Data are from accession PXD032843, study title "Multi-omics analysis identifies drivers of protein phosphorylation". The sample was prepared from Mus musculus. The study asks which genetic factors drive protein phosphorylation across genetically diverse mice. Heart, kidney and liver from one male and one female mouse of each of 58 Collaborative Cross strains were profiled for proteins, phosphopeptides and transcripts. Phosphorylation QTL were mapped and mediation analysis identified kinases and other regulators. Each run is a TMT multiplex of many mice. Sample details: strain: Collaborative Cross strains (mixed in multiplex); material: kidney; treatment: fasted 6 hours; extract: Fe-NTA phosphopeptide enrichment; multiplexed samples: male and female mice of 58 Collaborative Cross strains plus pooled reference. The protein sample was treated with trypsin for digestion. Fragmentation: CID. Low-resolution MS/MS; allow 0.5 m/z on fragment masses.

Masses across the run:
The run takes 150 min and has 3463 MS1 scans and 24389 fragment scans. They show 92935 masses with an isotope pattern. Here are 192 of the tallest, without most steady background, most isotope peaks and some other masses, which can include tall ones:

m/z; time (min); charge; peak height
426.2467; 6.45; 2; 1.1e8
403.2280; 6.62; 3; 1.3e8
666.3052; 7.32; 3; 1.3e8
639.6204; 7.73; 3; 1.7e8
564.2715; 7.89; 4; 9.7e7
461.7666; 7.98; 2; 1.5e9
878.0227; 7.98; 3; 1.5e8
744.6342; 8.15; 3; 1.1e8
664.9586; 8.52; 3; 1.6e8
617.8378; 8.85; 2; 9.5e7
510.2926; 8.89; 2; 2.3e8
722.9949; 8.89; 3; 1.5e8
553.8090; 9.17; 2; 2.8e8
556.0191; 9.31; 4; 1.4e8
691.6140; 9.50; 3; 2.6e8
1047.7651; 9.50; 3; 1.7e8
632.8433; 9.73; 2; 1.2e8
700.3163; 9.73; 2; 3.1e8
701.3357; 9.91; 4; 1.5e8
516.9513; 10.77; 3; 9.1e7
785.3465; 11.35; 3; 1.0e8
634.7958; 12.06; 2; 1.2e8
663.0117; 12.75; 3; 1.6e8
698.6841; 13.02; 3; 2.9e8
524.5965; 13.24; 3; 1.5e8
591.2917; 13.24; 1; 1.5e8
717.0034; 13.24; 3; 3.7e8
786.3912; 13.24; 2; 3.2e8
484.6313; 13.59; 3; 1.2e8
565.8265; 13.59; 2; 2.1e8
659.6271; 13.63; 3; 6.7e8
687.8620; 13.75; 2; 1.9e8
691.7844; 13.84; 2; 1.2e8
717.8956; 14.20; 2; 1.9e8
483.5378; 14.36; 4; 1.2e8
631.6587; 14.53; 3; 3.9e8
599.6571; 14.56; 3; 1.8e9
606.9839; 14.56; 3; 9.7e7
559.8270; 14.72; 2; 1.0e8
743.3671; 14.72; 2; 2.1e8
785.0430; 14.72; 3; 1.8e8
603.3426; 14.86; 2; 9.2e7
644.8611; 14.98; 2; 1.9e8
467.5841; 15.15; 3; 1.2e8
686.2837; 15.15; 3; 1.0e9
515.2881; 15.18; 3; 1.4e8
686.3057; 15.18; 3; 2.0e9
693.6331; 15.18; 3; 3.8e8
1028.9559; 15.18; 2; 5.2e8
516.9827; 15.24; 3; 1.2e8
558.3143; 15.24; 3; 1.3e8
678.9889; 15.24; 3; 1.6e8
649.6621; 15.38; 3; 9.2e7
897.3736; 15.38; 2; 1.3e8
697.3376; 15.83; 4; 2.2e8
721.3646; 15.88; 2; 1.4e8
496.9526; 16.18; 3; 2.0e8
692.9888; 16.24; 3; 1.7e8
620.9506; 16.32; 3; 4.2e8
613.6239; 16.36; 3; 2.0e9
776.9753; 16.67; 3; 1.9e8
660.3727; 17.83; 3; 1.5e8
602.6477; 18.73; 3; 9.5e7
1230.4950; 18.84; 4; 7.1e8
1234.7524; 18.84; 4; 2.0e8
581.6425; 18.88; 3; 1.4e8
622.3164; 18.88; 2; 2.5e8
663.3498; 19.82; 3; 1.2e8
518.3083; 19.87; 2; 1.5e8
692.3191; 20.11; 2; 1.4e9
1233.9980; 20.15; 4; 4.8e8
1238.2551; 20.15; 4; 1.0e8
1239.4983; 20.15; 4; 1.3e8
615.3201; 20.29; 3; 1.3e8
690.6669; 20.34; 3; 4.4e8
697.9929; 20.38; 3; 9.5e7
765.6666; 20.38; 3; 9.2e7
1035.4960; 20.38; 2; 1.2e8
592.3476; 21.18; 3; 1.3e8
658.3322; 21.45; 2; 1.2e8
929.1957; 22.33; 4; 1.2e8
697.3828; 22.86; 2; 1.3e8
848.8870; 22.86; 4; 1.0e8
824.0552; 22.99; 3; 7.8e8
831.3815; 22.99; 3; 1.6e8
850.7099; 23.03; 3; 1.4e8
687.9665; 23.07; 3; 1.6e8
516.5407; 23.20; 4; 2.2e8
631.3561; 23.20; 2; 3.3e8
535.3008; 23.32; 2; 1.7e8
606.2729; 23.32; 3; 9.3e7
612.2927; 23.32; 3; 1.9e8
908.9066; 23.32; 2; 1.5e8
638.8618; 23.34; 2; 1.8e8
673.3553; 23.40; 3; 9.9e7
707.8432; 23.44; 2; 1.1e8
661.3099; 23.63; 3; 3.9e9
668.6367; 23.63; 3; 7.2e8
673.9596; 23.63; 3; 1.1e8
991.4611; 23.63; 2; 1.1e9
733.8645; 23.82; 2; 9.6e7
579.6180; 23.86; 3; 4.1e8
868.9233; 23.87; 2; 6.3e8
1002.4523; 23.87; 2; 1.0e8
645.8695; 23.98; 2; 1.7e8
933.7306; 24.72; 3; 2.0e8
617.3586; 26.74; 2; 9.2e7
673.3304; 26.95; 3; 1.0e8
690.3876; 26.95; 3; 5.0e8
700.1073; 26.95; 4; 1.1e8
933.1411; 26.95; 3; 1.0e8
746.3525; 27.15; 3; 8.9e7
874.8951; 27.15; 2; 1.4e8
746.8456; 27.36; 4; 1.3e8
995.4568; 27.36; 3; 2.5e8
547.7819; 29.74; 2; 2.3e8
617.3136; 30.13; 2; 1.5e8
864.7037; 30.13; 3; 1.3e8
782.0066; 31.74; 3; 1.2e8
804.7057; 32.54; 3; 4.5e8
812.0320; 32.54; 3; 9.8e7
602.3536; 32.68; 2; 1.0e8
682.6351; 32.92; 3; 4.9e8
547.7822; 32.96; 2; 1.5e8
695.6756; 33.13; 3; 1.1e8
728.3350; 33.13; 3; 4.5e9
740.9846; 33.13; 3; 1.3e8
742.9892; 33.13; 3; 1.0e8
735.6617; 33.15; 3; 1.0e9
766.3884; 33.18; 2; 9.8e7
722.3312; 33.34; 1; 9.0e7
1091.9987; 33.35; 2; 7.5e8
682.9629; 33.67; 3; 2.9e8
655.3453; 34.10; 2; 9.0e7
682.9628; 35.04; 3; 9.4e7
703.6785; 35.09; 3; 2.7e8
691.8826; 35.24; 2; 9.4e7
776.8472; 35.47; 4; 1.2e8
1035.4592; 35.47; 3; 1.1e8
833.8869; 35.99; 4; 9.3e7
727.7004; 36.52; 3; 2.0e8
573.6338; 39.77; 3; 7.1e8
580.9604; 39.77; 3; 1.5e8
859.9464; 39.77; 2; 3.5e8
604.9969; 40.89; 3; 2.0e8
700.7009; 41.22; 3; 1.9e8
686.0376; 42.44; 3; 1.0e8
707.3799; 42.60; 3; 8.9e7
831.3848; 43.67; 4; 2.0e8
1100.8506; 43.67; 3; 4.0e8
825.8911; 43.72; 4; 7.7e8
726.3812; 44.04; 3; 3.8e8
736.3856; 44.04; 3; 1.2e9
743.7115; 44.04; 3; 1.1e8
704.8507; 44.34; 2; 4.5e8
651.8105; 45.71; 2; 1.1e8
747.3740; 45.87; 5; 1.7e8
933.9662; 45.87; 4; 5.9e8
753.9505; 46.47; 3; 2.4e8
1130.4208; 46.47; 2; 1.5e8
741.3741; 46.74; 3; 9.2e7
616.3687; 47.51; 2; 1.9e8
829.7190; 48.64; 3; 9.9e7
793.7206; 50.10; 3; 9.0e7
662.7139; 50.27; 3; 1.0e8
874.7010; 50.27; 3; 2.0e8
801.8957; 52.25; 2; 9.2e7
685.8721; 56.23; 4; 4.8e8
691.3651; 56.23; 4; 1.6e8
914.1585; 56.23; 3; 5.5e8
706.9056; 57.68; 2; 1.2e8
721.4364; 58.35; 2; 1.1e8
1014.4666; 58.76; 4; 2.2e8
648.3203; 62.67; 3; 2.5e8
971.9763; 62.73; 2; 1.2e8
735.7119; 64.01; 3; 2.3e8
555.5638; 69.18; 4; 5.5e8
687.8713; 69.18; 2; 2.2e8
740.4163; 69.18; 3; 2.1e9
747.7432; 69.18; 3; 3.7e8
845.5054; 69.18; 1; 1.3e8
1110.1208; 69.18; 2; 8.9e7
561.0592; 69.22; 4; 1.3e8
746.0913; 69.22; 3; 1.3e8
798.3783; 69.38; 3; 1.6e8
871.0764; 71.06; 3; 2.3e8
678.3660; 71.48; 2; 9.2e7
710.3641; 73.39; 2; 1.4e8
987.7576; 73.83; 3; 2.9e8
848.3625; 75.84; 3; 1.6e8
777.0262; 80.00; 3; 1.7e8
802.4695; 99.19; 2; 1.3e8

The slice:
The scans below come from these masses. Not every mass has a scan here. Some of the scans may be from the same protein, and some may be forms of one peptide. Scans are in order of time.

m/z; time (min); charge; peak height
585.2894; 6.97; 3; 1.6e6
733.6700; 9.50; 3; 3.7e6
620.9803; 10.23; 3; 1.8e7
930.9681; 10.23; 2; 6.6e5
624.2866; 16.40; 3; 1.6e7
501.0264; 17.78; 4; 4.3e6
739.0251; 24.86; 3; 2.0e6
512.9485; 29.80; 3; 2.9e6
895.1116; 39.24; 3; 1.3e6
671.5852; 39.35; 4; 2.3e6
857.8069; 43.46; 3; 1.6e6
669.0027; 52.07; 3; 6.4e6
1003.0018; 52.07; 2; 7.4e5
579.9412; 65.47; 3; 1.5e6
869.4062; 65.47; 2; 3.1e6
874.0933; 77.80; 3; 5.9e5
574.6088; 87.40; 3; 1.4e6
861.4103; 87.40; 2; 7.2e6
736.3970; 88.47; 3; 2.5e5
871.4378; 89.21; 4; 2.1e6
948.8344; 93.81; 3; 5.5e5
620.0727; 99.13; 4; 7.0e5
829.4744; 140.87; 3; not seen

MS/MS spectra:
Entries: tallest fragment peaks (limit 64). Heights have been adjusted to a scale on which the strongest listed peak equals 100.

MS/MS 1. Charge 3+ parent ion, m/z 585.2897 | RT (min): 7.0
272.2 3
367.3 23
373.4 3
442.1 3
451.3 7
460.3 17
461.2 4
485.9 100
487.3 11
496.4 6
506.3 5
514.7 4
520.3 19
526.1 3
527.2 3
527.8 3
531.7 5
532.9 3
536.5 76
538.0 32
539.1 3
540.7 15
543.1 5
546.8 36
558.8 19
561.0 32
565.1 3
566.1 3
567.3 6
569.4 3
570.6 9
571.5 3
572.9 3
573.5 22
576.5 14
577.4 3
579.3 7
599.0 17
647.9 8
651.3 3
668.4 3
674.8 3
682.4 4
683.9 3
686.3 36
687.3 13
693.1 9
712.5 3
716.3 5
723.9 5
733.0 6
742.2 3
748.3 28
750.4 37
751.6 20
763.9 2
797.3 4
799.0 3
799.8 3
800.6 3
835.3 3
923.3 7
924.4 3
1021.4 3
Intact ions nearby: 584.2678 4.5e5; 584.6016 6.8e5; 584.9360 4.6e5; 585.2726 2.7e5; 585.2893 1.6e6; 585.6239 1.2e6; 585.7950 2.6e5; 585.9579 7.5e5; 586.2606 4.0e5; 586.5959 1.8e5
Best hit: [TMTpro]-GSGARPAS[Phospho]PESTPR
Confidence in the match: confident
Marked peaks:
272.2 3 y2
367.3 23 b5^2
373.4 3 y3
442.1 3 unassigned
451.3 7 b7^2
460.3 17 y4
461.2 4 y4 13C
485.9 100 b8-H3PO4^2
487.3 11 unassigned
496.4 6 unassigned
506.3 5 b3
514.7 4 unassigned
520.3 19 unassigned
526.1 3 unassigned
527.2 3 unassigned
527.8 3 unassigned
531.7 5 unassigned
532.9 3 unassigned
536.5 76 unassigned
538.0 32 unassigned
539.1 3 unassigned
540.7 15 y10-H3PO4^2
543.1 5 unassigned
546.8 36 unassigned
558.8 19 unassigned
561.0 32 unassigned
565.1 3 unassigned
566.1 3 unassigned
567.3 6 unassigned
569.4 3 unassigned
570.6 9 unassigned
571.5 3 unassigned
572.9 3 unassigned
573.5 22 unassigned
576.5 14 unassigned
577.4 3 unassigned
579.3 7 unassigned
599.0 17 b10-H3PO4^2
647.9 8 b10^2 or y13-H3PO4^2
651.3 3 unassigned
668.4 3 y6-H2O
674.8 3 unassigned
682.4 4 unassigned
683.9 3 unassigned
686.3 36 y6
687.3 13 y6 13C
693.1 9 b12-H3PO4^2
712.5 3 unassigned
716.3 5 unassigned
723.9 5 unassigned
733.0 6 unassigned
742.2 3 unassigned
748.3 28 unassigned
750.4 37 unassigned
751.6 20 unassigned
763.9 2 unassigned
797.3 4 unassigned
799.0 3 unassigned
799.8 3 unassigned
800.6 3 unassigned
835.3 3 unassigned
923.3 7 unassigned
924.4 3 unassigned
1021.4 3 y9

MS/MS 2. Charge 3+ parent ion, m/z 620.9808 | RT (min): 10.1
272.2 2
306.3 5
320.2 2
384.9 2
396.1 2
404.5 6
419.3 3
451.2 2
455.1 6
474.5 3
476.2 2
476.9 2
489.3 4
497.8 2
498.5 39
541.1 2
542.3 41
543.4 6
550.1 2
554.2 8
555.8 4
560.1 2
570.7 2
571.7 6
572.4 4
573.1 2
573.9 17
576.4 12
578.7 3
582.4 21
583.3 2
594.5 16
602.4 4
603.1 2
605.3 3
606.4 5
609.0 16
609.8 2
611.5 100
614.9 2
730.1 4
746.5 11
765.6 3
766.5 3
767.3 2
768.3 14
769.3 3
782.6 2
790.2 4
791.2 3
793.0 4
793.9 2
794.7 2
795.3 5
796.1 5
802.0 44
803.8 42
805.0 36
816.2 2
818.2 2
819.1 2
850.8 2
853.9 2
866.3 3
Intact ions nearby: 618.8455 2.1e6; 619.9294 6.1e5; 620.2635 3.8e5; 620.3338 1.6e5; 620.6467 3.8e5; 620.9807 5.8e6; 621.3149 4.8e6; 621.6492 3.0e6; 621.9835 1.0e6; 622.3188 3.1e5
Best hit: [TMTpro]-PAS[Phospho]PESTPRPGQPR
Confidence in the match: confident
Marked peaks:
272.2 2 unassigned
306.3 5 unassigned
320.2 2 unassigned
384.9 2 unassigned
396.1 2 unassigned
404.5 6 y7^2
419.3 3 unassigned
451.2 2 unassigned
455.1 6 unassigned
474.5 3 unassigned
476.2 2 unassigned
476.9 2 unassigned
489.3 4 unassigned
497.8 2 unassigned
498.5 39 y9^2
541.1 2 unassigned
542.3 41 b3-H3PO4
543.4 6 b3-H3PO4 13C
550.1 2 unassigned
554.2 8 y5
555.8 4 unassigned
560.1 2 unassigned
570.7 2 unassigned
571.7 6 unassigned
572.4 4 unassigned
573.1 2 unassigned
573.9 17 unassigned
576.4 12 b8^2
578.7 3 unassigned
582.4 21 unassigned
583.3 2 unassigned
594.5 16 unassigned
602.4 4 unassigned
603.1 2 unassigned
605.3 3 b9-H3PO4^2
606.4 5 unassigned
609.0 16 unassigned
609.8 2 unassigned
611.5 100 y11^2
614.9 2 unassigned
730.1 4 unassigned
746.5 11 b12-H3PO4^2
765.6 3 unassigned
766.5 3 unassigned
767.3 2 unassigned
768.3 14 b5-H3PO4
769.3 3 b5-H3PO4 13C
782.6 2 unassigned
790.2 4 unassigned
791.2 3 unassigned
793.0 4 unassigned
793.9 2 unassigned
794.7 2 unassigned
795.3 5 unassigned
796.1 5 unassigned
802.0 44 unassigned
803.8 42 unassigned
805.0 36 unassigned
816.2 2 unassigned
818.2 2 unassigned
819.1 2 unassigned
850.8 2 unassigned
853.9 2 unassigned
866.3 3 b5

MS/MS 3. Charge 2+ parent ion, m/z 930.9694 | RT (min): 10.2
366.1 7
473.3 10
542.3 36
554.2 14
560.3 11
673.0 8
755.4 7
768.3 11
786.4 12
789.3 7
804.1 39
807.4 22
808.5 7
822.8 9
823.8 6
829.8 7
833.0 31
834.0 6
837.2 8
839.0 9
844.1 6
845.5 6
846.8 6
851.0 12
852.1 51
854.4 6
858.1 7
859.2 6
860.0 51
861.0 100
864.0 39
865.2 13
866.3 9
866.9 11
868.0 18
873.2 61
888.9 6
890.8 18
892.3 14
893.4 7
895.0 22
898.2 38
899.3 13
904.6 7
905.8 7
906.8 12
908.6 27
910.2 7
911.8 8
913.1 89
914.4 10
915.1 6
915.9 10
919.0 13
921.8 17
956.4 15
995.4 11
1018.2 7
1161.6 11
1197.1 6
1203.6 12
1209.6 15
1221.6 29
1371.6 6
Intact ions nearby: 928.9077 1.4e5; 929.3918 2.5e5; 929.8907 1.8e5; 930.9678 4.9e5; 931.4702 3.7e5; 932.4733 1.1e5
Best hit: [TMTpro]-PAS[Phospho]PESTPRPGQPR
Confidence in the match: leaning
Lower-ranked matches: [TMTpro]-PASPEST[Phospho]PRPGQPR [doubtful]; [TMTpro]-PASPES[Phospho]TPRPGQPR [doubtful]
The fragments leave the site open.
Marked peaks, assuming the first:
366.1 7 unassigned
473.3 10 b2
542.3 36 b3-H3PO4
554.2 14 y5
560.3 11 unassigned
673.0 8 unassigned
755.4 7 unassigned
768.3 11 b5-H3PO4
786.4 12 unassigned
789.3 7 unassigned
804.1 39 unassigned
807.4 22 y7
808.5 7 y7 13C
822.8 9 unassigned
823.8 6 unassigned
829.8 7 unassigned
833.0 31 unassigned
834.0 6 unassigned
837.2 8 unassigned
839.0 9 unassigned
844.1 6 unassigned
845.5 6 unassigned
846.8 6 unassigned
851.0 12 unassigned
852.1 51 unassigned
854.4 6 unassigned
858.1 7 unassigned
859.2 6 unassigned
860.0 51 unassigned
861.0 100 unassigned
864.0 39 unassigned
865.2 13 unassigned
866.3 9 unassigned
866.9 11 unassigned
868.0 18 unassigned
873.2 61 unassigned
888.9 6 unassigned
890.8 18 unassigned
892.3 14 unassigned
893.4 7 unassigned
895.0 22 unassigned
898.2 38 unassigned
899.3 13 unassigned
904.6 7 unassigned
905.8 7 unassigned
906.8 12 unassigned
908.6 27 y8
910.2 7 unassigned
911.8 8 unassigned
913.1 89 unassigned
914.4 10 unassigned
915.1 6 unassigned
915.9 10 unassigned
919.0 13 unassigned
921.8 17 p-H2O^2
956.4 15 b7-H3PO4
995.4 11 y9
1018.2 7 unassigned
1161.6 11 unassigned
1197.1 6 unassigned
1203.6 12 y11-H2O
1209.6 15 b9-H3PO4
1221.6 29 y11
1371.6 6 y12-NH3

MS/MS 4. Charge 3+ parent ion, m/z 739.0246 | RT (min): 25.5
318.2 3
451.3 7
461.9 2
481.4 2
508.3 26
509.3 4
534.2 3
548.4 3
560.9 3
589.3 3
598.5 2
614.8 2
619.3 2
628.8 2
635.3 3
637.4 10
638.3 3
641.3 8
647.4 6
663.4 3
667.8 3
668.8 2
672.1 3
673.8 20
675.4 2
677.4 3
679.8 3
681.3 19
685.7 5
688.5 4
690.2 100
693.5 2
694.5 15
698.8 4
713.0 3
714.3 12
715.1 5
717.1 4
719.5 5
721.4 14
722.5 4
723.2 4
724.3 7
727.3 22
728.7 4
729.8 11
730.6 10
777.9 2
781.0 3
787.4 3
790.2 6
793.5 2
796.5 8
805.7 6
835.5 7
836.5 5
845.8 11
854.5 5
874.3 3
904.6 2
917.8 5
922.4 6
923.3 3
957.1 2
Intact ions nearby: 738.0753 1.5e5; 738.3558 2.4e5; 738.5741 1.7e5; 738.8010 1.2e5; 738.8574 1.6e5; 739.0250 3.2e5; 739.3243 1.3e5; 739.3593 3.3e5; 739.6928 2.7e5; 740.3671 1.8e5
Best hit: [TMTpro]-ASATSLSGS[Phospho]DSETEGK[TMTpro]
Confidence in the match: tentative
Lower-ranked matches: [TMTpro]-ASATSLSGSDS[Phospho]ETEGK[TMTpro] [tentative]; [TMTpro]-ASATSLSGSDSET[Phospho]EGK[TMTpro] [doubtful]
The fragments leave the site open.
Marked peaks, assuming the first:
318.2 3 unassigned
451.3 7 y1
461.9 2 unassigned
481.4 2 unassigned
508.3 26 y2
509.3 4 y2 13C
534.2 3 unassigned
548.4 3 unassigned
560.9 3 unassigned
589.3 3 unassigned
598.5 2 unassigned
614.8 2 unassigned
619.3 2 unassigned
628.8 2 unassigned
635.3 3 b4
637.4 10 y3
638.3 3 y3 13C
641.3 8 unassigned
647.4 6 unassigned
663.4 3 unassigned
667.8 3 unassigned
668.8 2 unassigned
672.1 3 unassigned
673.8 20 unassigned
675.4 2 unassigned
677.4 3 unassigned
679.8 3 unassigned
681.3 19 unassigned
685.7 5 unassigned
688.5 4 unassigned
690.2 100 unassigned
693.5 2 unassigned
694.5 15 a5
698.8 4 unassigned
713.0 3 unassigned
714.3 12 unassigned
715.1 5 unassigned
717.1 4 unassigned
719.5 5 unassigned
721.4 14 y4-NH3
722.5 4 y4-NH3 13C
723.2 4 unassigned
724.3 7 unassigned
727.3 22 unassigned
728.7 4 unassigned
729.8 11 unassigned
730.6 10 unassigned
777.9 2 unassigned
781.0 3 unassigned
787.4 3 unassigned
790.2 6 unassigned
793.5 2 unassigned
796.5 8 unassigned
805.7 6 unassigned
835.5 7 b6
836.5 5 b6 13C
845.8 11 unassigned
854.5 5 unassigned
874.3 3 unassigned
904.6 2 unassigned
917.8 5 unassigned
922.4 6 b7
923.3 3 b7 13C
957.1 2 unassigned

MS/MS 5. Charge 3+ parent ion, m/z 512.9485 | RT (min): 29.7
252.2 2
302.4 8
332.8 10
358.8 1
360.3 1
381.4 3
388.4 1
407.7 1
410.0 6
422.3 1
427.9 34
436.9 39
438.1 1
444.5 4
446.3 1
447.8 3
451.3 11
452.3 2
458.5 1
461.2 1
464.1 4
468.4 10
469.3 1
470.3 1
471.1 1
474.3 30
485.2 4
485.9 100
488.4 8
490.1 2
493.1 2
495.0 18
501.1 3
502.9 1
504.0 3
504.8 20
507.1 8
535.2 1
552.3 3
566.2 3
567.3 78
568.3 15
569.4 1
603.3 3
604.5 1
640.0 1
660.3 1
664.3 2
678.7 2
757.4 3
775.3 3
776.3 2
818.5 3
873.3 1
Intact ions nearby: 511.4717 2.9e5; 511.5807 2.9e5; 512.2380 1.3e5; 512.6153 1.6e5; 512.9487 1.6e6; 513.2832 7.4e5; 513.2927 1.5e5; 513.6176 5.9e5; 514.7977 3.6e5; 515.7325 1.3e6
Best hit: [TMTpro]-YVPPGS[Phospho]TK[TMTpro]
Confidence in the match: fairly confident
Marked peaks:
252.2 2 unassigned
302.4 8 unassigned
332.8 10 b3^2
358.8 1 unassigned
360.3 1 unassigned
381.4 3 b4^2
388.4 1 unassigned
407.7 1 unassigned
410.0 6 b5^2
422.3 1 unassigned
427.9 34 unassigned
436.9 39 y6-H3PO4^2 or y5^2
438.1 1 unassigned
444.5 4 b6-H3PO4^2
446.3 1 unassigned
447.8 3 unassigned
451.3 11 y1
452.3 2 y1 13C
458.5 1 unassigned
461.2 1 unassigned
464.1 4 unassigned
468.4 10 b1
469.3 1 b1 13C
470.3 1 unassigned
471.1 1 unassigned
474.3 30 unassigned
485.2 4 unassigned
485.9 100 y6^2
488.4 8 unassigned
490.1 2 unassigned
493.1 2 unassigned
495.0 18 b7-H3PO4^2
501.1 3 unassigned
502.9 1 unassigned
504.0 3 unassigned
504.8 20 unassigned
507.1 8 p-H2O^3
535.2 1 unassigned
552.3 3 y2
566.2 3 unassigned
567.3 78 b2
568.3 15 b2 13C
569.4 1 unassigned
603.3 3 unassigned
604.5 1 unassigned
640.0 1 unassigned
660.3 1 unassigned
664.3 2 unassigned
678.7 2 unassigned
757.4 3 unassigned
775.3 3 y5-H3PO4
776.3 2 unassigned
818.5 3 b5
873.3 1 unassigned

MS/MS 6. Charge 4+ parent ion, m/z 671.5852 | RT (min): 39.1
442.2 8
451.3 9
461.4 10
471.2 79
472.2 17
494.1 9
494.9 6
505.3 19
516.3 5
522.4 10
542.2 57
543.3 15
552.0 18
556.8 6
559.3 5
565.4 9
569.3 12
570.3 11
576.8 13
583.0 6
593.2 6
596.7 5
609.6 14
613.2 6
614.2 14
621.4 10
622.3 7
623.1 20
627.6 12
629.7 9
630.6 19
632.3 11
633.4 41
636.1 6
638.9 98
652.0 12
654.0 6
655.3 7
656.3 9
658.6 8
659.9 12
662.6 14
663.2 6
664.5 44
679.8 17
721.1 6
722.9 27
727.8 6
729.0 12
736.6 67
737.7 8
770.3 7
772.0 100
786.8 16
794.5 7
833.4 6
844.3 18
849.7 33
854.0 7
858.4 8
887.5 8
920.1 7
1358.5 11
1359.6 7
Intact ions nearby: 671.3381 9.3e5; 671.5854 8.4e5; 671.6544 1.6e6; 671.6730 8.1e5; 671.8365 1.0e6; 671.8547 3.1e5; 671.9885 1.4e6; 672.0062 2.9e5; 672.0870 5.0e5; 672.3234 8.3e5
Best hit: [TMTpro]-HLS[Phospho]STSDDEPLSSVNHAAK[TMTpro]
Confidence in the match: tentative
Lower-ranked matches: [TMTpro]-HLSS[Phospho]TSDDEPLSSVNHAAK[TMTpro] [tentative]; [TMTpro]-HLSST[Phospho]SDDEPLSSVNHAAK[TMTpro] [doubtful]; [TMTpro]-HLSSTS[Phospho]DDEPLSSVNHAAK[TMTpro] [doubtful]
The fragments leave the site open.
Marked peaks, assuming the first:
442.2 8 b1
451.3 9 y1
461.4 10 unassigned
471.2 79 unassigned
472.2 17 unassigned
494.1 9 unassigned
494.9 6 unassigned
505.3 19 y2-NH3
516.3 5 unassigned
522.4 10 y2
542.2 57 unassigned
543.3 15 unassigned
552.0 18 unassigned
556.8 6 b7^2
559.3 5 y8^2
565.4 9 b8-H3PO4^2
569.3 12 unassigned
570.3 11 unassigned
576.8 13 unassigned
583.0 6 unassigned
593.2 6 unassigned
596.7 5 unassigned
609.6 14 unassigned
613.2 6 unassigned
614.2 14 b8^2
621.4 10 unassigned
622.3 7 unassigned
623.1 20 unassigned
627.6 12 unassigned
629.7 9 b9-H3PO4^2
630.6 19 unassigned
632.3 11 unassigned
633.4 41 unassigned
636.1 6 unassigned
638.9 98 unassigned
652.0 12 unassigned
654.0 6 unassigned
655.3 7 unassigned
656.3 9 unassigned
658.6 8 unassigned
659.9 12 unassigned
662.6 14 unassigned
663.2 6 unassigned
664.5 44 y10^2
679.8 17 unassigned
721.1 6 unassigned
722.9 27 unassigned
727.8 6 unassigned
729.0 12 y11^2
736.6 67 unassigned
737.7 8 unassigned
770.3 7 unassigned
772.0 100 unassigned
786.8 16 y12^2
794.5 7 unassigned
833.4 6 unassigned
844.3 18 y13^2 or y5
849.7 33 unassigned
854.0 7 unassigned
858.4 8 unassigned
887.5 8 y14^2
920.1 7 unassigned
1358.5 11 unassigned
1359.6 7 unassigned

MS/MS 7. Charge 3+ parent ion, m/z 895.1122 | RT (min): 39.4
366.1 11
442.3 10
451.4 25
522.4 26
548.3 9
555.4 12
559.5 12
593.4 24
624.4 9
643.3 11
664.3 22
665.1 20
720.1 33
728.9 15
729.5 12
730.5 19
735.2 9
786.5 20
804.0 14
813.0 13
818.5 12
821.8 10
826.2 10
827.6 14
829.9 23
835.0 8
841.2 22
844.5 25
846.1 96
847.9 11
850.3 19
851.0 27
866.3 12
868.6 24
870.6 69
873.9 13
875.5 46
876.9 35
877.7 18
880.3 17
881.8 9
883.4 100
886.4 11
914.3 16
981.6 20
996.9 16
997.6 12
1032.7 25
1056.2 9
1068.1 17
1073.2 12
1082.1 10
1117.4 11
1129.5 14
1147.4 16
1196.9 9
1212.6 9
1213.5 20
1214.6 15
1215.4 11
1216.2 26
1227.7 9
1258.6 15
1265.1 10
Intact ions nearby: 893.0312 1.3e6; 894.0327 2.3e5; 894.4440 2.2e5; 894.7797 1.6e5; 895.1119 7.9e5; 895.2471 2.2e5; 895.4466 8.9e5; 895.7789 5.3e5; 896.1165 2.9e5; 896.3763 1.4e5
Best hit: [TMTpro]-HLS[Phospho]STSDDEPLSSVNHAAK[TMTpro]
Confidence in the match: tentative
Lower-ranked matches: [TMTpro]-HLSSTS[Phospho]DDEPLSSVNHAAK[TMTpro] [doubtful]; [TMTpro]-HLSS[Phospho]TSDDEPLSSVNHAAK[TMTpro] [doubtful]; [TMTpro]-HLSST[Phospho]SDDEPLSSVNHAAK[TMTpro] [doubtful]
The fragments leave the site open.
Marked peaks, assuming the first:
366.1 11 unassigned
442.3 10 b1
451.4 25 y1
522.4 26 y2
548.3 9 unassigned
555.4 12 b2
559.5 12 y8^2
593.4 24 y3
624.4 9 b3-H3PO4
643.3 11 unassigned
664.3 22 y10^2
665.1 20 unassigned
720.1 33 y11-H2O^2
728.9 15 y11^2
729.5 12 unassigned
730.5 19 y4
735.2 9 unassigned
786.5 20 y12^2
804.0 14 unassigned
813.0 13 unassigned
818.5 12 unassigned
821.8 10 unassigned
826.2 10 unassigned
827.6 14 b12^2
829.9 23 unassigned
835.0 8 unassigned
841.2 22 unassigned
844.5 25 y5
846.1 96 unassigned
847.9 11 unassigned
850.3 19 unassigned
851.0 27 unassigned
866.3 12 unassigned
868.6 24 unassigned
870.6 69 b13^2
873.9 13 unassigned
875.5 46 unassigned
876.9 35 unassigned
877.7 18 unassigned
880.3 17 unassigned
881.8 9 unassigned
883.4 100 unassigned
886.4 11 unassigned
914.3 16 unassigned
981.6 20 y16^2
996.9 16 unassigned
997.6 12 unassigned
1032.7 25 b17-H3PO4^2
1056.2 9 unassigned
1068.1 17 b18-H3PO4^2
1073.2 12 unassigned
1082.1 10 unassigned
1117.4 11 unassigned
1129.5 14 b8-H3PO4
1147.4 16 unassigned
1196.9 9 unassigned
1212.6 9 unassigned
1213.5 20 unassigned
1214.6 15 unassigned
1215.4 11 unassigned
1216.2 26 unassigned
1227.7 9 b8
1258.6 15 b9-H3PO4
1265.1 10 unassigned

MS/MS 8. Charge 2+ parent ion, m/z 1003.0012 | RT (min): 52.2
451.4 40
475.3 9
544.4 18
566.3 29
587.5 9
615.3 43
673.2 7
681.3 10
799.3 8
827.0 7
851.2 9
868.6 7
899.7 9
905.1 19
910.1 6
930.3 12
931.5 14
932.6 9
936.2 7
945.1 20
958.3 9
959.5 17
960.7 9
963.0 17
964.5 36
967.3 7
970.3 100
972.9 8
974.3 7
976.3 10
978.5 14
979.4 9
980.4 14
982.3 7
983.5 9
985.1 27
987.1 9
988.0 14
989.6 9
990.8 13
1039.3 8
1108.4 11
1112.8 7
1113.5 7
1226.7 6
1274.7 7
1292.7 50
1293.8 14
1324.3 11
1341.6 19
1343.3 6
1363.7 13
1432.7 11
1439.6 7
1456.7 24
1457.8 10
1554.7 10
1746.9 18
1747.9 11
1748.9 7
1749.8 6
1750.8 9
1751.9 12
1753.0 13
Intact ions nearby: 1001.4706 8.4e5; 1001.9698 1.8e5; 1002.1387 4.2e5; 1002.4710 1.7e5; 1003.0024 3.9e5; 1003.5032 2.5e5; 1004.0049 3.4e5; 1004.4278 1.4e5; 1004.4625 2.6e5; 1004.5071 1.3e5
Best hit: [TMTpro]-GLS[Phospho]APSC[Carbamidomethyl]PGLDDK[TMTpro]
Confidence in the match: confident
Marked peaks:
451.4 40 y1
475.3 9 b2
544.4 18 b3-H3PO4
566.3 29 y2
587.5 9 unassigned
615.3 43 b4-H3PO4
673.2 7 unassigned
681.3 10 y3
799.3 8 b6-H3PO4
827.0 7 unassigned
851.2 9 unassigned
868.6 7 unassigned
899.7 9 unassigned
905.1 19 unassigned
910.1 6 unassigned
930.3 12 unassigned
931.5 14 y6-NH3
932.6 9 y6-NH3 13C
936.2 7 unassigned
945.1 20 unassigned
958.3 9 unassigned
959.5 17 b7-H3PO4
960.7 9 unassigned
963.0 17 unassigned
964.5 36 unassigned
967.3 7 unassigned
970.3 100 unassigned
972.9 8 unassigned
974.3 7 unassigned
976.3 10 unassigned
978.5 14 unassigned
979.4 9 unassigned
980.4 14 unassigned
982.3 7 unassigned
983.5 9 unassigned
985.1 27 unassigned
987.1 9 unassigned
988.0 14 unassigned
989.6 9 unassigned
990.8 13 unassigned
1039.3 8 b7-H2O
1108.4 11 y7
1112.8 7 unassigned
1113.5 7 b9-H3PO4
1226.7 6 b10-H3PO4
1274.7 7 y9-H2O
1292.7 50 y9
1293.8 14 y9 13C
1324.3 11 unassigned
1341.6 19 b11-H3PO4
1343.3 6 unassigned
1363.7 13 y10
1432.7 11 y11-H3PO4
1439.6 7 b11
1456.7 24 b12-H3PO4
1457.8 10 b12-H3PO4 13C
1554.7 10 b12
1746.9 18 unassigned
1747.9 11 unassigned
1748.9 7 unassigned
1749.8 6 unassigned
1750.8 9 unassigned
1751.9 12 unassigned
1753.0 13 unassigned

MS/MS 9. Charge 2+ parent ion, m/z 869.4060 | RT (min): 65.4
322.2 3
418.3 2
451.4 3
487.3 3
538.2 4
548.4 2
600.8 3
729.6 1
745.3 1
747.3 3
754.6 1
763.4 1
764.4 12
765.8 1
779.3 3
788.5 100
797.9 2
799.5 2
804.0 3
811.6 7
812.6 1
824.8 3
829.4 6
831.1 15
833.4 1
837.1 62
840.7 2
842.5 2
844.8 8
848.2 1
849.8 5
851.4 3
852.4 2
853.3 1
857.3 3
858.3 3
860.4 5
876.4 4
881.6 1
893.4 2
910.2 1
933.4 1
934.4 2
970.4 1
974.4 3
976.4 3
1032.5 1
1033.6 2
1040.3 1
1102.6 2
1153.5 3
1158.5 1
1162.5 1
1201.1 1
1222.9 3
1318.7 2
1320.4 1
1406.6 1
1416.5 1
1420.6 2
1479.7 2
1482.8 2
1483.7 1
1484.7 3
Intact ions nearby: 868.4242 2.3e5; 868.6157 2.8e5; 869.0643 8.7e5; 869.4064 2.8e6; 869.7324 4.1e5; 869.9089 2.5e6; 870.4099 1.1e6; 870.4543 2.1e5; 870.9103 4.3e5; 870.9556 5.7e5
Best hit: [TMTpro]-LS[Phospho]LM[Oxidation]EPESEFR
Confidence in the match: fairly confident
Marked peaks:
322.2 3 y2
418.3 2 b1
451.4 3 y3
487.3 3 b2-H3PO4
538.2 4 y4
548.4 2 unassigned
600.8 3 unassigned
729.6 1 unassigned
745.3 1 unassigned
747.3 3 y6-NH3
754.6 1 unassigned
763.4 1 unassigned
764.4 12 y6
765.8 1 unassigned
779.3 3 unassigned
788.5 100 unassigned
797.9 2 unassigned
799.5 2 unassigned
804.0 3 unassigned
811.6 7 unassigned
812.6 1 unassigned
824.8 3 unassigned
829.4 6 unassigned
831.1 15 unassigned
833.4 1 unassigned
837.1 62 unassigned
840.7 2 unassigned
842.5 2 unassigned
844.8 8 unassigned
848.2 1 unassigned
849.8 5 unassigned
851.4 3 unassigned
852.4 2 unassigned
853.3 1 unassigned
857.3 3 unassigned
858.3 3 unassigned
860.4 5 p-H2O^2
876.4 4 unassigned
881.6 1 unassigned
893.4 2 unassigned
910.2 1 unassigned
933.4 1 unassigned
934.4 2 unassigned
970.4 1 unassigned
974.4 3 b5
976.4 3 unassigned
1032.5 1 unassigned
1033.6 2 unassigned
1040.3 1 unassigned
1102.6 2 b7-H3PO4
1153.5 3 y9
1158.5 1 unassigned
1162.5 1 unassigned
1201.1 1 unassigned
1222.9 3 unassigned
1318.7 2 b9-H3PO4
1320.4 1 unassigned
1406.6 1 unassigned
1416.5 1 unassigned
1420.6 2 unassigned
1479.7 2 unassigned
1482.8 2 unassigned
1483.7 1 unassigned
1484.7 3 unassigned

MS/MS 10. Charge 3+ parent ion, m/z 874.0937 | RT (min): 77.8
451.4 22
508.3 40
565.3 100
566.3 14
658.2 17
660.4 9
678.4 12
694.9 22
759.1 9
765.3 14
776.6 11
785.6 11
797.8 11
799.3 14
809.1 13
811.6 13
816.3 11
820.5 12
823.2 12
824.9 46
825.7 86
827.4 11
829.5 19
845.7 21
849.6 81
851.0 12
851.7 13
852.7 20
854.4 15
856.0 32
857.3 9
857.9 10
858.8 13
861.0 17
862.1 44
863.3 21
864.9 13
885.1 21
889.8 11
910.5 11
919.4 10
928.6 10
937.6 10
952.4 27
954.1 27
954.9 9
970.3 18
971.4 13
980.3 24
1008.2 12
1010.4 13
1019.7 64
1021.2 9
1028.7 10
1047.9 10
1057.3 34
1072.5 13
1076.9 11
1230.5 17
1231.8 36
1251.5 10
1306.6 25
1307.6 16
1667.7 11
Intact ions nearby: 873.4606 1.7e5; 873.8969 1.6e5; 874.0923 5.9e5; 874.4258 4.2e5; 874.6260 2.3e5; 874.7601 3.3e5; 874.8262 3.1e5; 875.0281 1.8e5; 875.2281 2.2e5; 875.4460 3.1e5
Best hit: [TMTpro]-FLEENS[Phospho]SDPTYTSSLGGK[TMTpro]
Confidence in the match: leaning
Lower-ranked matches: [TMTpro]-FLEENSS[Phospho]DPTYTSSLGGK[TMTpro] [doubtful]
The fragments leave the site open.
Marked peaks, assuming the first:
451.4 22 y1
508.3 40 y2
565.3 100 y3 or b2
566.3 14 unassigned
658.2 17 y10^2
660.4 9 y4-H2O
678.4 12 y4
694.9 22 unassigned
759.1 9 y12^2
765.3 14 y5
776.6 11 unassigned
785.6 11 b11-H3PO4^2
797.8 11 unassigned
799.3 14 unassigned
809.1 13 unassigned
811.6 13 unassigned
816.3 11 unassigned
820.5 12 unassigned
823.2 12 unassigned
824.9 46 unassigned
825.7 86 b11-H2O^2
827.4 11 unassigned
829.5 19 unassigned
845.7 21 unassigned
849.6 81 unassigned
851.0 12 unassigned
851.7 13 unassigned
852.7 20 y6
854.4 15 unassigned
856.0 32 unassigned
857.3 9 unassigned
857.9 10 unassigned
858.8 13 unassigned
861.0 17 unassigned
862.1 44 unassigned
863.3 21 unassigned
864.9 13 unassigned
885.1 21 b12^2
889.8 11 unassigned
910.5 11 unassigned
919.4 10 unassigned
928.6 10 b13^2
937.6 10 b5
952.4 27 unassigned
954.1 27 unassigned
954.9 9 unassigned
970.3 18 unassigned
971.4 13 unassigned
980.3 24 unassigned
1008.2 12 b16-H3PO4^2
1010.4 13 unassigned
1019.7 64 b15-H2O^2 or y16-H2O^2
1021.2 9 unassigned
1028.7 10 y16^2 or b15^2
1047.9 10 unassigned
1057.3 34 b16^2
1072.5 13 unassigned
1076.9 11 unassigned
1230.5 17 unassigned
1231.8 36 unassigned
1251.5 10 unassigned
1306.6 25 b8
1307.6 16 b8 13C
1667.7 11 b11

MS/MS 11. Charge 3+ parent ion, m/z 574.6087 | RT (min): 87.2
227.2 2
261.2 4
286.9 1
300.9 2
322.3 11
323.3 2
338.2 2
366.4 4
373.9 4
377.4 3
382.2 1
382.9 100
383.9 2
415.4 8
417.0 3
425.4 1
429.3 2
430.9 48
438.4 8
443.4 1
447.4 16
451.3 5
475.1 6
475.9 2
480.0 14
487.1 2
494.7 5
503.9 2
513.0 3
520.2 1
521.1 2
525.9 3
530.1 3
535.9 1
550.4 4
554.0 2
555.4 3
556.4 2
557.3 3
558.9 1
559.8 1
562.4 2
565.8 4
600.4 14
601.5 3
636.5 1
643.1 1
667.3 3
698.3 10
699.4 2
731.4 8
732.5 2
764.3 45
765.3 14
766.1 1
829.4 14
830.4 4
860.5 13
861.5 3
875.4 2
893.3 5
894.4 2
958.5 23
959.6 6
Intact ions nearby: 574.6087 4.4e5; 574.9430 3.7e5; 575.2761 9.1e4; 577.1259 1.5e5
Relative to scan 9, this peptide measures about 15.99 Da lighter. Recurring here: that scan's y2, y3 and y6. Moved by the same mass: scan 9's b5 to 958.5.
Best hit: [TMTpro]-LS[Phospho]LMEPESEFR
Confidence in the match: confident
Marked peaks:
227.2 2 unassigned
261.2 4 unassigned
286.9 1 unassigned
300.9 2 unassigned
322.3 11 y2
323.3 2 unassigned
338.2 2 unassigned
366.4 4 unassigned
373.9 4 unassigned
377.4 3 unassigned
382.2 1 unassigned
382.9 100 y6^2
383.9 2 unassigned
415.4 8 b4^2
417.0 3 unassigned
425.4 1 unassigned
429.3 2 unassigned
430.9 48 b5-H3PO4^2
438.4 8 y7-H2O^2
443.4 1 unassigned
447.4 16 y7^2
451.3 5 y3
475.1 6 unassigned
475.9 2 unassigned
480.0 14 b5^2
487.1 2 unassigned
494.7 5 unassigned
503.9 2 unassigned
513.0 3 unassigned
520.2 1 unassigned
521.1 2 unassigned
525.9 3 unassigned
530.1 3 unassigned
535.9 1 unassigned
550.4 4 unassigned
554.0 2 unassigned
555.4 3 unassigned
556.4 2 unassigned
557.3 3 a2
558.9 1 unassigned
559.8 1 unassigned
562.4 2 unassigned
565.8 4 unassigned
600.4 14 b3-H3PO4
601.5 3 b3-H3PO4 13C
636.5 1 unassigned
643.1 1 unassigned
667.3 3 y5
698.3 10 b3
699.4 2 b3 13C
731.4 8 b4-H3PO4
732.5 2 b4-H3PO4 13C
764.3 45 y6
765.3 14 y6 13C
766.1 1 unassigned
829.4 14 b4
830.4 4 b4 13C
860.5 13 b5-H3PO4
861.5 3 b5-H3PO4 13C
875.4 2 unassigned
893.3 5 y7
894.4 2 y7 13C
958.5 23 b5
959.6 6 b5 13C

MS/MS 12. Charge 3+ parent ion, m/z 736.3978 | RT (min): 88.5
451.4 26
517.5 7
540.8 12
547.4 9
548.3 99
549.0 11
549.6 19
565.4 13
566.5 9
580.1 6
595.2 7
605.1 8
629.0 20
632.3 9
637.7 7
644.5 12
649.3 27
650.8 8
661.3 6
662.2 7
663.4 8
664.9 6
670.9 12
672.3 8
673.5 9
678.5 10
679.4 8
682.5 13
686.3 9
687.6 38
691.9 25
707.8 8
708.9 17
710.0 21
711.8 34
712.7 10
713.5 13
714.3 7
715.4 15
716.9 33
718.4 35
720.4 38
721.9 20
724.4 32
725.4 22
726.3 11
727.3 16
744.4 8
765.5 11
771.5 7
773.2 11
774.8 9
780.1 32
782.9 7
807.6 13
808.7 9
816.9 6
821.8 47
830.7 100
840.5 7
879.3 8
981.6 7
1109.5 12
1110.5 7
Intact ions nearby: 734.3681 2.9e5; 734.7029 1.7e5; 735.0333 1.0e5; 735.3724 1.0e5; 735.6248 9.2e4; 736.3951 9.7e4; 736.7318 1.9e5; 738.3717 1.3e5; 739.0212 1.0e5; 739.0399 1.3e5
Best hit: [TMTpro]-IVSS[Phospho]PLQFC[Carbamidomethyl]AATPK[TMTpro]
Confidence in the match: leaning
Lower-ranked matches: [TMTpro]-IVS[Phospho]SPLQFC[Carbamidomethyl]AATPK[TMTpro] [doubtful]
The fragments leave the site open.
Marked peaks, assuming the first:
451.4 26 y1
517.5 7 b2
540.8 12 unassigned
547.4 9 unassigned
548.3 99 y2
549.0 11 unassigned
549.6 19 y7^2
565.4 13 unassigned
566.5 9 unassigned
580.1 6 b8-H3PO4^2
595.2 7 unassigned
605.1 8 unassigned
629.0 20 b8^2
632.3 9 y3-NH3
637.7 7 unassigned
644.5 12 unassigned
649.3 27 y3
650.8 8 unassigned
661.3 6 unassigned
662.2 7 unassigned
663.4 8 unassigned
664.9 6 unassigned
670.9 12 unassigned
672.3 8 unassigned
673.5 9 b4-H3PO4
678.5 10 unassigned
679.4 8 unassigned
682.5 13 unassigned
686.3 9 unassigned
687.6 38 unassigned
691.9 25 unassigned
707.8 8 unassigned
708.9 17 b9^2
710.0 21 unassigned
711.8 34 unassigned
712.7 10 unassigned
713.5 13 unassigned
714.3 7 unassigned
715.4 15 unassigned
716.9 33 unassigned
718.4 35 unassigned
720.4 38 y4
721.9 20 unassigned
724.4 32 unassigned
725.4 22 unassigned
726.3 11 unassigned
727.3 16 unassigned
744.4 8 b10^2
765.5 11 unassigned
771.5 7 unassigned
773.2 11 unassigned
774.8 9 unassigned
780.1 32 b11^2
782.9 7 unassigned
807.6 13 unassigned
808.7 9 unassigned
816.9 6 unassigned
821.8 47 unassigned
830.7 100 b12^2
840.5 7 a5
879.3 8 unassigned
981.6 7 b6
1109.5 12 b7
1110.5 7 b7 13C

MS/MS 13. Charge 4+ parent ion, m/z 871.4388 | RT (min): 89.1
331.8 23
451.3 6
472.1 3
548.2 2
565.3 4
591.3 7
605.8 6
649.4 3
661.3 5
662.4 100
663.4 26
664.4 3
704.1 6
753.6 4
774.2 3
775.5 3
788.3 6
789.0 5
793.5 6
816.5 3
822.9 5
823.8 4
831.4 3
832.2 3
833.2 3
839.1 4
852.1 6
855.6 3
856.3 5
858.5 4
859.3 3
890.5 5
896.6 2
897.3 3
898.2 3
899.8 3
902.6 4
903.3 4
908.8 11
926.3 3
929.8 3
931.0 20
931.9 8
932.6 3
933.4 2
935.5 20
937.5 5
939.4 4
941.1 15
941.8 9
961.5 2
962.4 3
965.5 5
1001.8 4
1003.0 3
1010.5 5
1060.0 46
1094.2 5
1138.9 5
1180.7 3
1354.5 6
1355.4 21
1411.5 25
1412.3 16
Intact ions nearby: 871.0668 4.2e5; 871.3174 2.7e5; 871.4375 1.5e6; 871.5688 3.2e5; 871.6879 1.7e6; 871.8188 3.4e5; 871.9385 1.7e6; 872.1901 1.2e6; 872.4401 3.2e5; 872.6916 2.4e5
Best hit: [TMTpro]-EVSS[Phospho]RPST[Phospho]PGLSVVSGISATSEDIPNK[TMTpro]
Confidence in the match: doubtful
Lower-ranked matches: [TMTpro]-EVS[Phospho]SRPST[Phospho]PGLSVVSGISATSEDIPNK[TMTpro] [doubtful]; [TMTpro]-EVSSRPS[Phospho]T[Phospho]PGLSVVSGISATSEDIPNK[TMTpro] [doubtful]; [TMTpro]-EVSS[Phospho]RPS[Phospho]TPGLSVVSGISATSEDIPNK[TMTpro] [doubtful]
The fragments leave the site open.
Marked peaks, assuming the first:
331.8 23 y3^2
451.3 6 y1
472.1 3 unassigned
548.2 2 unassigned
565.3 4 y2
591.3 7 unassigned
605.8 6 b8-H3PO4^2
649.4 3 unassigned
661.3 5 unassigned
662.4 100 y3
663.4 26 y3 13C
664.4 3 unassigned
704.1 6 unassigned
753.6 4 unassigned
774.2 3 unassigned
775.5 3 y4
788.3 6 unassigned
789.0 5 unassigned
793.5 6 unassigned
816.5 3 unassigned
822.9 5 unassigned
823.8 4 unassigned
831.4 3 unassigned
832.2 3 unassigned
833.2 3 unassigned
839.1 4 unassigned
852.1 6 unassigned
855.6 3 unassigned
856.3 5 unassigned
858.5 4 unassigned
859.3 3 unassigned
890.5 5 y5
896.6 2 unassigned
897.3 3 unassigned
898.2 3 unassigned
899.8 3 unassigned
902.6 4 unassigned
903.3 4 unassigned
908.8 11 unassigned
926.3 3 unassigned
929.8 3 unassigned
931.0 20 b14^2
931.9 8 unassigned
932.6 3 unassigned
933.4 2 unassigned
935.5 20 unassigned
937.5 5 unassigned
939.4 4 unassigned
941.1 15 unassigned
941.8 9 unassigned
961.5 2 unassigned
962.4 3 unassigned
965.5 5 unassigned
1001.8 4 unassigned
1003.0 3 unassigned
1010.5 5 b17-H3PO4^2
1060.0 46 unassigned
1094.2 5 unassigned
1138.9 5 unassigned
1180.7 3 unassigned
1354.5 6 unassigned
1355.4 21 unassigned
1411.5 25 b24^2
1412.3 16 unassigned

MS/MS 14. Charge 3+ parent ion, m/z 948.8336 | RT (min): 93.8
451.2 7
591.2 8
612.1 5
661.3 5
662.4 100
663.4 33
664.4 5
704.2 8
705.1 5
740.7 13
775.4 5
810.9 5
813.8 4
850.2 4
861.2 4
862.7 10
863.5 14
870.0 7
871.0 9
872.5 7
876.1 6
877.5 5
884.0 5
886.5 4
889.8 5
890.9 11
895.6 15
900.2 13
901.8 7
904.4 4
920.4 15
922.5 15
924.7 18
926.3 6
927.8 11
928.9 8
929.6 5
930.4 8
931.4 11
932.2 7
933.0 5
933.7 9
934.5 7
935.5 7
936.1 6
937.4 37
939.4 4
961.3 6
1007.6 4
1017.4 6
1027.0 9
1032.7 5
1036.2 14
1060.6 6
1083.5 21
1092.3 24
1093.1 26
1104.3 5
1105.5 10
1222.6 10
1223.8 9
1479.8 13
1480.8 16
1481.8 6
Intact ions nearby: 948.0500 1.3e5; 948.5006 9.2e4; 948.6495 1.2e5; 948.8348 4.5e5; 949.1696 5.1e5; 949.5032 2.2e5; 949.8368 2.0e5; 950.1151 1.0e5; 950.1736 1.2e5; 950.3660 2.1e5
Best hit: [TMTpro]-PST[Phospho]PGLSVVSGISATSEDIPNK[TMTpro]
Confidence in the match: tentative
Lower-ranked matches: [TMTpro]-PS[Phospho]TPGLSVVSGISATSEDIPNK[TMTpro] [doubtful]; [TMTpro]-PSTPGLS[Phospho]VVSGISATSEDIPNK[TMTpro] [doubtful]
The fragments leave the site open.
Marked peaks, assuming the first:
451.2 7 y1
591.2 8 unassigned
612.1 5 unassigned
661.3 5 unassigned
662.4 100 y3
663.4 33 y3 13C
664.4 5 unassigned
704.2 8 unassigned
705.1 5 unassigned
740.7 13 b12^2
775.4 5 unassigned
810.9 5 unassigned
813.8 4 unassigned
850.2 4 unassigned
861.2 4 unassigned
862.7 10 unassigned
863.5 14 unassigned
870.0 7 b15^2
871.0 9 unassigned
872.5 7 y5-H2O
876.1 6 unassigned
877.5 5 unassigned
884.0 5 unassigned
886.5 4 unassigned
889.8 5 unassigned
890.9 11 unassigned
895.6 15 unassigned
900.2 13 unassigned
901.8 7 unassigned
904.4 4 b16-H2O^2
920.4 15 unassigned
922.5 15 unassigned
924.7 18 unassigned
926.3 6 unassigned
927.8 11 unassigned
928.9 8 unassigned
929.6 5 unassigned
930.4 8 unassigned
931.4 11 unassigned
932.2 7 unassigned
933.0 5 unassigned
933.7 9 unassigned
934.5 7 unassigned
935.5 7 unassigned
936.1 6 unassigned
937.4 37 b6
939.4 4 unassigned
961.3 6 unassigned
1007.6 4 unassigned
1017.4 6 unassigned
1027.0 9 unassigned
1032.7 5 unassigned
1036.2 14 unassigned
1060.6 6 unassigned
1083.5 21 unassigned
1092.3 24 b19^2
1093.1 26 unassigned
1104.3 5 unassigned
1105.5 10 b8-H2O
1222.6 10 b9
1223.8 9 unassigned
1479.8 13 b12
1480.8 16 unassigned
1481.8 6 unassigned

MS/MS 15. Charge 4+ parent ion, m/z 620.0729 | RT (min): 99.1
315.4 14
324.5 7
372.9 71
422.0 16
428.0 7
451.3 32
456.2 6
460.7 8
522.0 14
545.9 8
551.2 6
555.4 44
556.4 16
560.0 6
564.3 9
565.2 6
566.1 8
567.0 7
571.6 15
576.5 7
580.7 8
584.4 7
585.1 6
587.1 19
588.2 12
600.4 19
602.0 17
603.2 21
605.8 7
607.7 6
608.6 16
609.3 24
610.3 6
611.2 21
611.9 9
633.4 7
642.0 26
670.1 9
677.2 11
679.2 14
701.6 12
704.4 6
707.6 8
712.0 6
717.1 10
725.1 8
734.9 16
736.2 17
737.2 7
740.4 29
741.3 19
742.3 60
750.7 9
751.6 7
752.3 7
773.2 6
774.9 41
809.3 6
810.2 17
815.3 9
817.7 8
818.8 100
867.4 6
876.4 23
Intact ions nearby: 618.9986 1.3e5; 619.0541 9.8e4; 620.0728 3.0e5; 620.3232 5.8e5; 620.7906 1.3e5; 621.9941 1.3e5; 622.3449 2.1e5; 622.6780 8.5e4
Best hit: [TMTpro]-RVS[Phospho]DSFFRPSVMEPILGR
Confidence in the match: leaning
Lower-ranked matches: [TMTpro]-RVSDS[Phospho]FFRPSVMEPILGR [doubtful]; [TMTpro]-RVSDSFFRPS[Phospho]VMEPILGR [doubtful]
The fragments leave the site open.
Marked peaks, assuming the first:
315.4 14 b3-H3PO4^2
324.5 7 unassigned
372.9 71 b4-H3PO4^2
422.0 16 b4^2
428.0 7 unassigned
451.3 32 unassigned
456.2 6 unassigned
460.7 8 unassigned
522.0 14 unassigned
545.9 8 unassigned
551.2 6 unassigned
555.4 44 y5
556.4 16 y5 13C
560.0 6 unassigned
564.3 9 unassigned
565.2 6 unassigned
566.1 8 unassigned
567.0 7 unassigned
571.6 15 unassigned
576.5 7 unassigned
580.7 8 unassigned
584.4 7 unassigned
585.1 6 unassigned
587.1 19 unassigned
588.2 12 unassigned
600.4 19 unassigned
602.0 17 unassigned
603.2 21 unassigned
605.8 7 unassigned
607.7 6 unassigned
608.6 16 unassigned
609.3 24 unassigned
610.3 6 unassigned
611.2 21 unassigned
611.9 9 unassigned
633.4 7 unassigned
642.0 26 unassigned
670.1 9 unassigned
677.2 11 unassigned
679.2 14 unassigned
701.6 12 y12^2
704.4 6 unassigned
707.6 8 unassigned
712.0 6 unassigned
717.1 10 unassigned
725.1 8 unassigned
734.9 16 unassigned
736.2 17 unassigned
737.2 7 unassigned
740.4 29 unassigned
741.3 19 unassigned
742.3 60 unassigned
750.7 9 unassigned
751.6 7 unassigned
752.3 7 unassigned
773.2 6 unassigned
774.9 41 y13^2
809.3 6 unassigned
810.2 17 unassigned
815.3 9 y7
817.7 8 unassigned
818.8 100 y14^2
867.4 6 unassigned
876.4 23 y15^2

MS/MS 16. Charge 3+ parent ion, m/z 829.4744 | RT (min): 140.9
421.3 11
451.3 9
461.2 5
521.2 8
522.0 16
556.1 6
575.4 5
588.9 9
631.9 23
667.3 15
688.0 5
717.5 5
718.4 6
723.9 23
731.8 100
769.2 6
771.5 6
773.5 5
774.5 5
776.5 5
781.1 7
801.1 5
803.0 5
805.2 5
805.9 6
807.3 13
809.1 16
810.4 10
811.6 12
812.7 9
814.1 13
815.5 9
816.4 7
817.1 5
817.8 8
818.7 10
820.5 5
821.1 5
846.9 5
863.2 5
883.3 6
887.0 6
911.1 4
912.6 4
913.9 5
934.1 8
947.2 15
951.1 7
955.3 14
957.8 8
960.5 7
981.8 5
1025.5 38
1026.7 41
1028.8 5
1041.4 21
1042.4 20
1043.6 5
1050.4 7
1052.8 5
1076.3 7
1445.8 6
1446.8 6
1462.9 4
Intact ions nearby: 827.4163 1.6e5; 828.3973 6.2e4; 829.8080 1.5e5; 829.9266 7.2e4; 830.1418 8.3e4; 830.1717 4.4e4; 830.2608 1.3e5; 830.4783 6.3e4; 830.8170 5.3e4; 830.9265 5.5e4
Best hit: [TMTpro]-QEVGPPLPPLLPPLIAT[Phospho]PPR
Confidence in the match: fairly confident
Marked peaks:
421.3 11 unassigned
451.3 9 unassigned
461.2 5 unassigned
521.2 8 y9^2
522.0 16 unassigned
556.1 6 unassigned
575.4 5 unassigned
588.9 9 unassigned
631.9 23 unassigned
667.3 15 b10^2
688.0 5 unassigned
717.5 5 unassigned
718.4 6 b4
723.9 23 b11^2
731.8 100 y13^2
769.2 6 unassigned
771.5 6 unassigned
773.5 5 unassigned
774.5 5 unassigned
776.5 5 unassigned
781.1 7 unassigned
801.1 5 unassigned
803.0 5 unassigned
805.2 5 unassigned
805.9 6 unassigned
807.3 13 unassigned
809.1 16 unassigned
810.4 10 unassigned
811.6 12 b13-H2O^2
812.7 9 unassigned
814.1 13 unassigned
815.5 9 b5
816.4 7 unassigned
817.1 5 unassigned
817.8 8 unassigned
818.7 10 unassigned
820.5 5 b13^2
821.1 5 unassigned
846.9 5 unassigned
863.2 5 unassigned
883.3 6 unassigned
887.0 6 unassigned
911.1 4 unassigned
912.6 4 b6
913.9 5 unassigned
934.1 8 unassigned
947.2 15 unassigned
951.1 7 unassigned
955.3 14 unassigned
957.8 8 unassigned
960.5 7 unassigned
981.8 5 unassigned
1025.5 38 b7
1026.7 41 unassigned
1028.8 5 unassigned
1041.4 21 y9
1042.4 20 unassigned
1043.6 5 unassigned
1050.4 7 unassigned
1052.8 5 unassigned
1076.3 7 unassigned
1445.8 6 b11
1446.8 6 b11 13C
1462.9 4 unassigned

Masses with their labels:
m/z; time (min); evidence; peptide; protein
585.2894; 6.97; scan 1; [TMTpro]-GSGARPAS[Phospho]PESTPR; Plin1
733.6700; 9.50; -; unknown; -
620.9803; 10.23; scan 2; [TMTpro]-PAS[Phospho]PESTPRPGQPR; Plin1
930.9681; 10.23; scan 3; [TMTpro]-PAS[Phospho]PESTPRPGQPR (site uncertain); Plin1
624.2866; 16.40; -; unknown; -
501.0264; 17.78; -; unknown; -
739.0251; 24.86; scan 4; [TMTpro]-ASATSLSGS[Phospho]DSETEGK[TMTpro] (site uncertain); Cmtr1
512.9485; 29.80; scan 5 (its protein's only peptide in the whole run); [TMTpro]-YVPPGS[Phospho]TK[TMTpro]; Muc1 (rests on one peptide)
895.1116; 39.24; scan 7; [TMTpro]-HLS[Phospho]STSDDEPLSSVNHAAK[TMTpro] (site uncertain); Cmtr1
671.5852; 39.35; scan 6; [TMTpro]-HLS[Phospho]STSDDEPLSSVNHAAK[TMTpro] (site uncertain); Cmtr1
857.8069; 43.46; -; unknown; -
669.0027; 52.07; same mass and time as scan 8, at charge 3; [TMTpro]-GLS[Phospho]APSC[Carbamidomethyl]PGLDDK[TMTpro]; Plin1
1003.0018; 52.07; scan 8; [TMTpro]-GLS[Phospho]APSC[Carbamidomethyl]PGLDDK[TMTpro]; Plin1
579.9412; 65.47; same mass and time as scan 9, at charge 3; [TMTpro]-LS[Phospho]LM[Oxidation]EPESEFR; Plin1
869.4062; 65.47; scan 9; [TMTpro]-LS[Phospho]LM[Oxidation]EPESEFR; Plin1
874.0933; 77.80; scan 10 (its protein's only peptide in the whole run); [TMTpro]-FLEENS[Phospho]SDPTYTSSLGGK[TMTpro] (site uncertain); Ephb4 (rests on one peptide)
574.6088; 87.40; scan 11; [TMTpro]-LS[Phospho]LMEPESEFR; Plin1
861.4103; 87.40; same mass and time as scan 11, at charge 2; [TMTpro]-LS[Phospho]LMEPESEFR; Plin1
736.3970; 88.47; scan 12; [TMTpro]-IVSS[Phospho]PLQFC[Carbamidomethyl]AATPK[TMTpro] (site uncertain); Ice1
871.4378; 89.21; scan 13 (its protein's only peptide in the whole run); [TMTpro]-EVSS[Phospho]RPST[Phospho]PGLSVVSGISATSEDIPNK[TMTpro] (only a guess); Gapvd1, if the peptide is right (rests on one peptide)
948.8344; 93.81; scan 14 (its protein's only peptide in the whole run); [TMTpro]-PST[Phospho]PGLSVVSGISATSEDIPNK[TMTpro] (site uncertain); Gapvd1 (rests on one peptide)
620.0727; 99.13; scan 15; [TMTpro]-RVS[Phospho]DSFFRPSVMEPILGR (site uncertain); Plin1
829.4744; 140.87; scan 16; [TMTpro]-QEVGPPLPPLLPPLIAT[Phospho]PPR; Ice1

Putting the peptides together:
- Scans 1, 2, 3, 8, 9, 11 and 15: 5 peptides of Perilipin-1 (Plin1, Q8CGN5). These scans cover residues 409-419, 432-450, 458-470 and 490-507 of its 517 residues.
- Scans 4, 6 and 7: 2 peptides of Cap-specific mRNA (nucleoside-2'-O-)-methyltransferase 1 (Cmtr1, Q9DBC3). These scans cover residues 25-59 of its 837 residues.
- Scans 12 and 16: 2 peptides of Little elongation complex subunit 1 (Ice1, E9Q286). These scans cover residues 1591-1610 and 1674-1687 of its 2241 residues.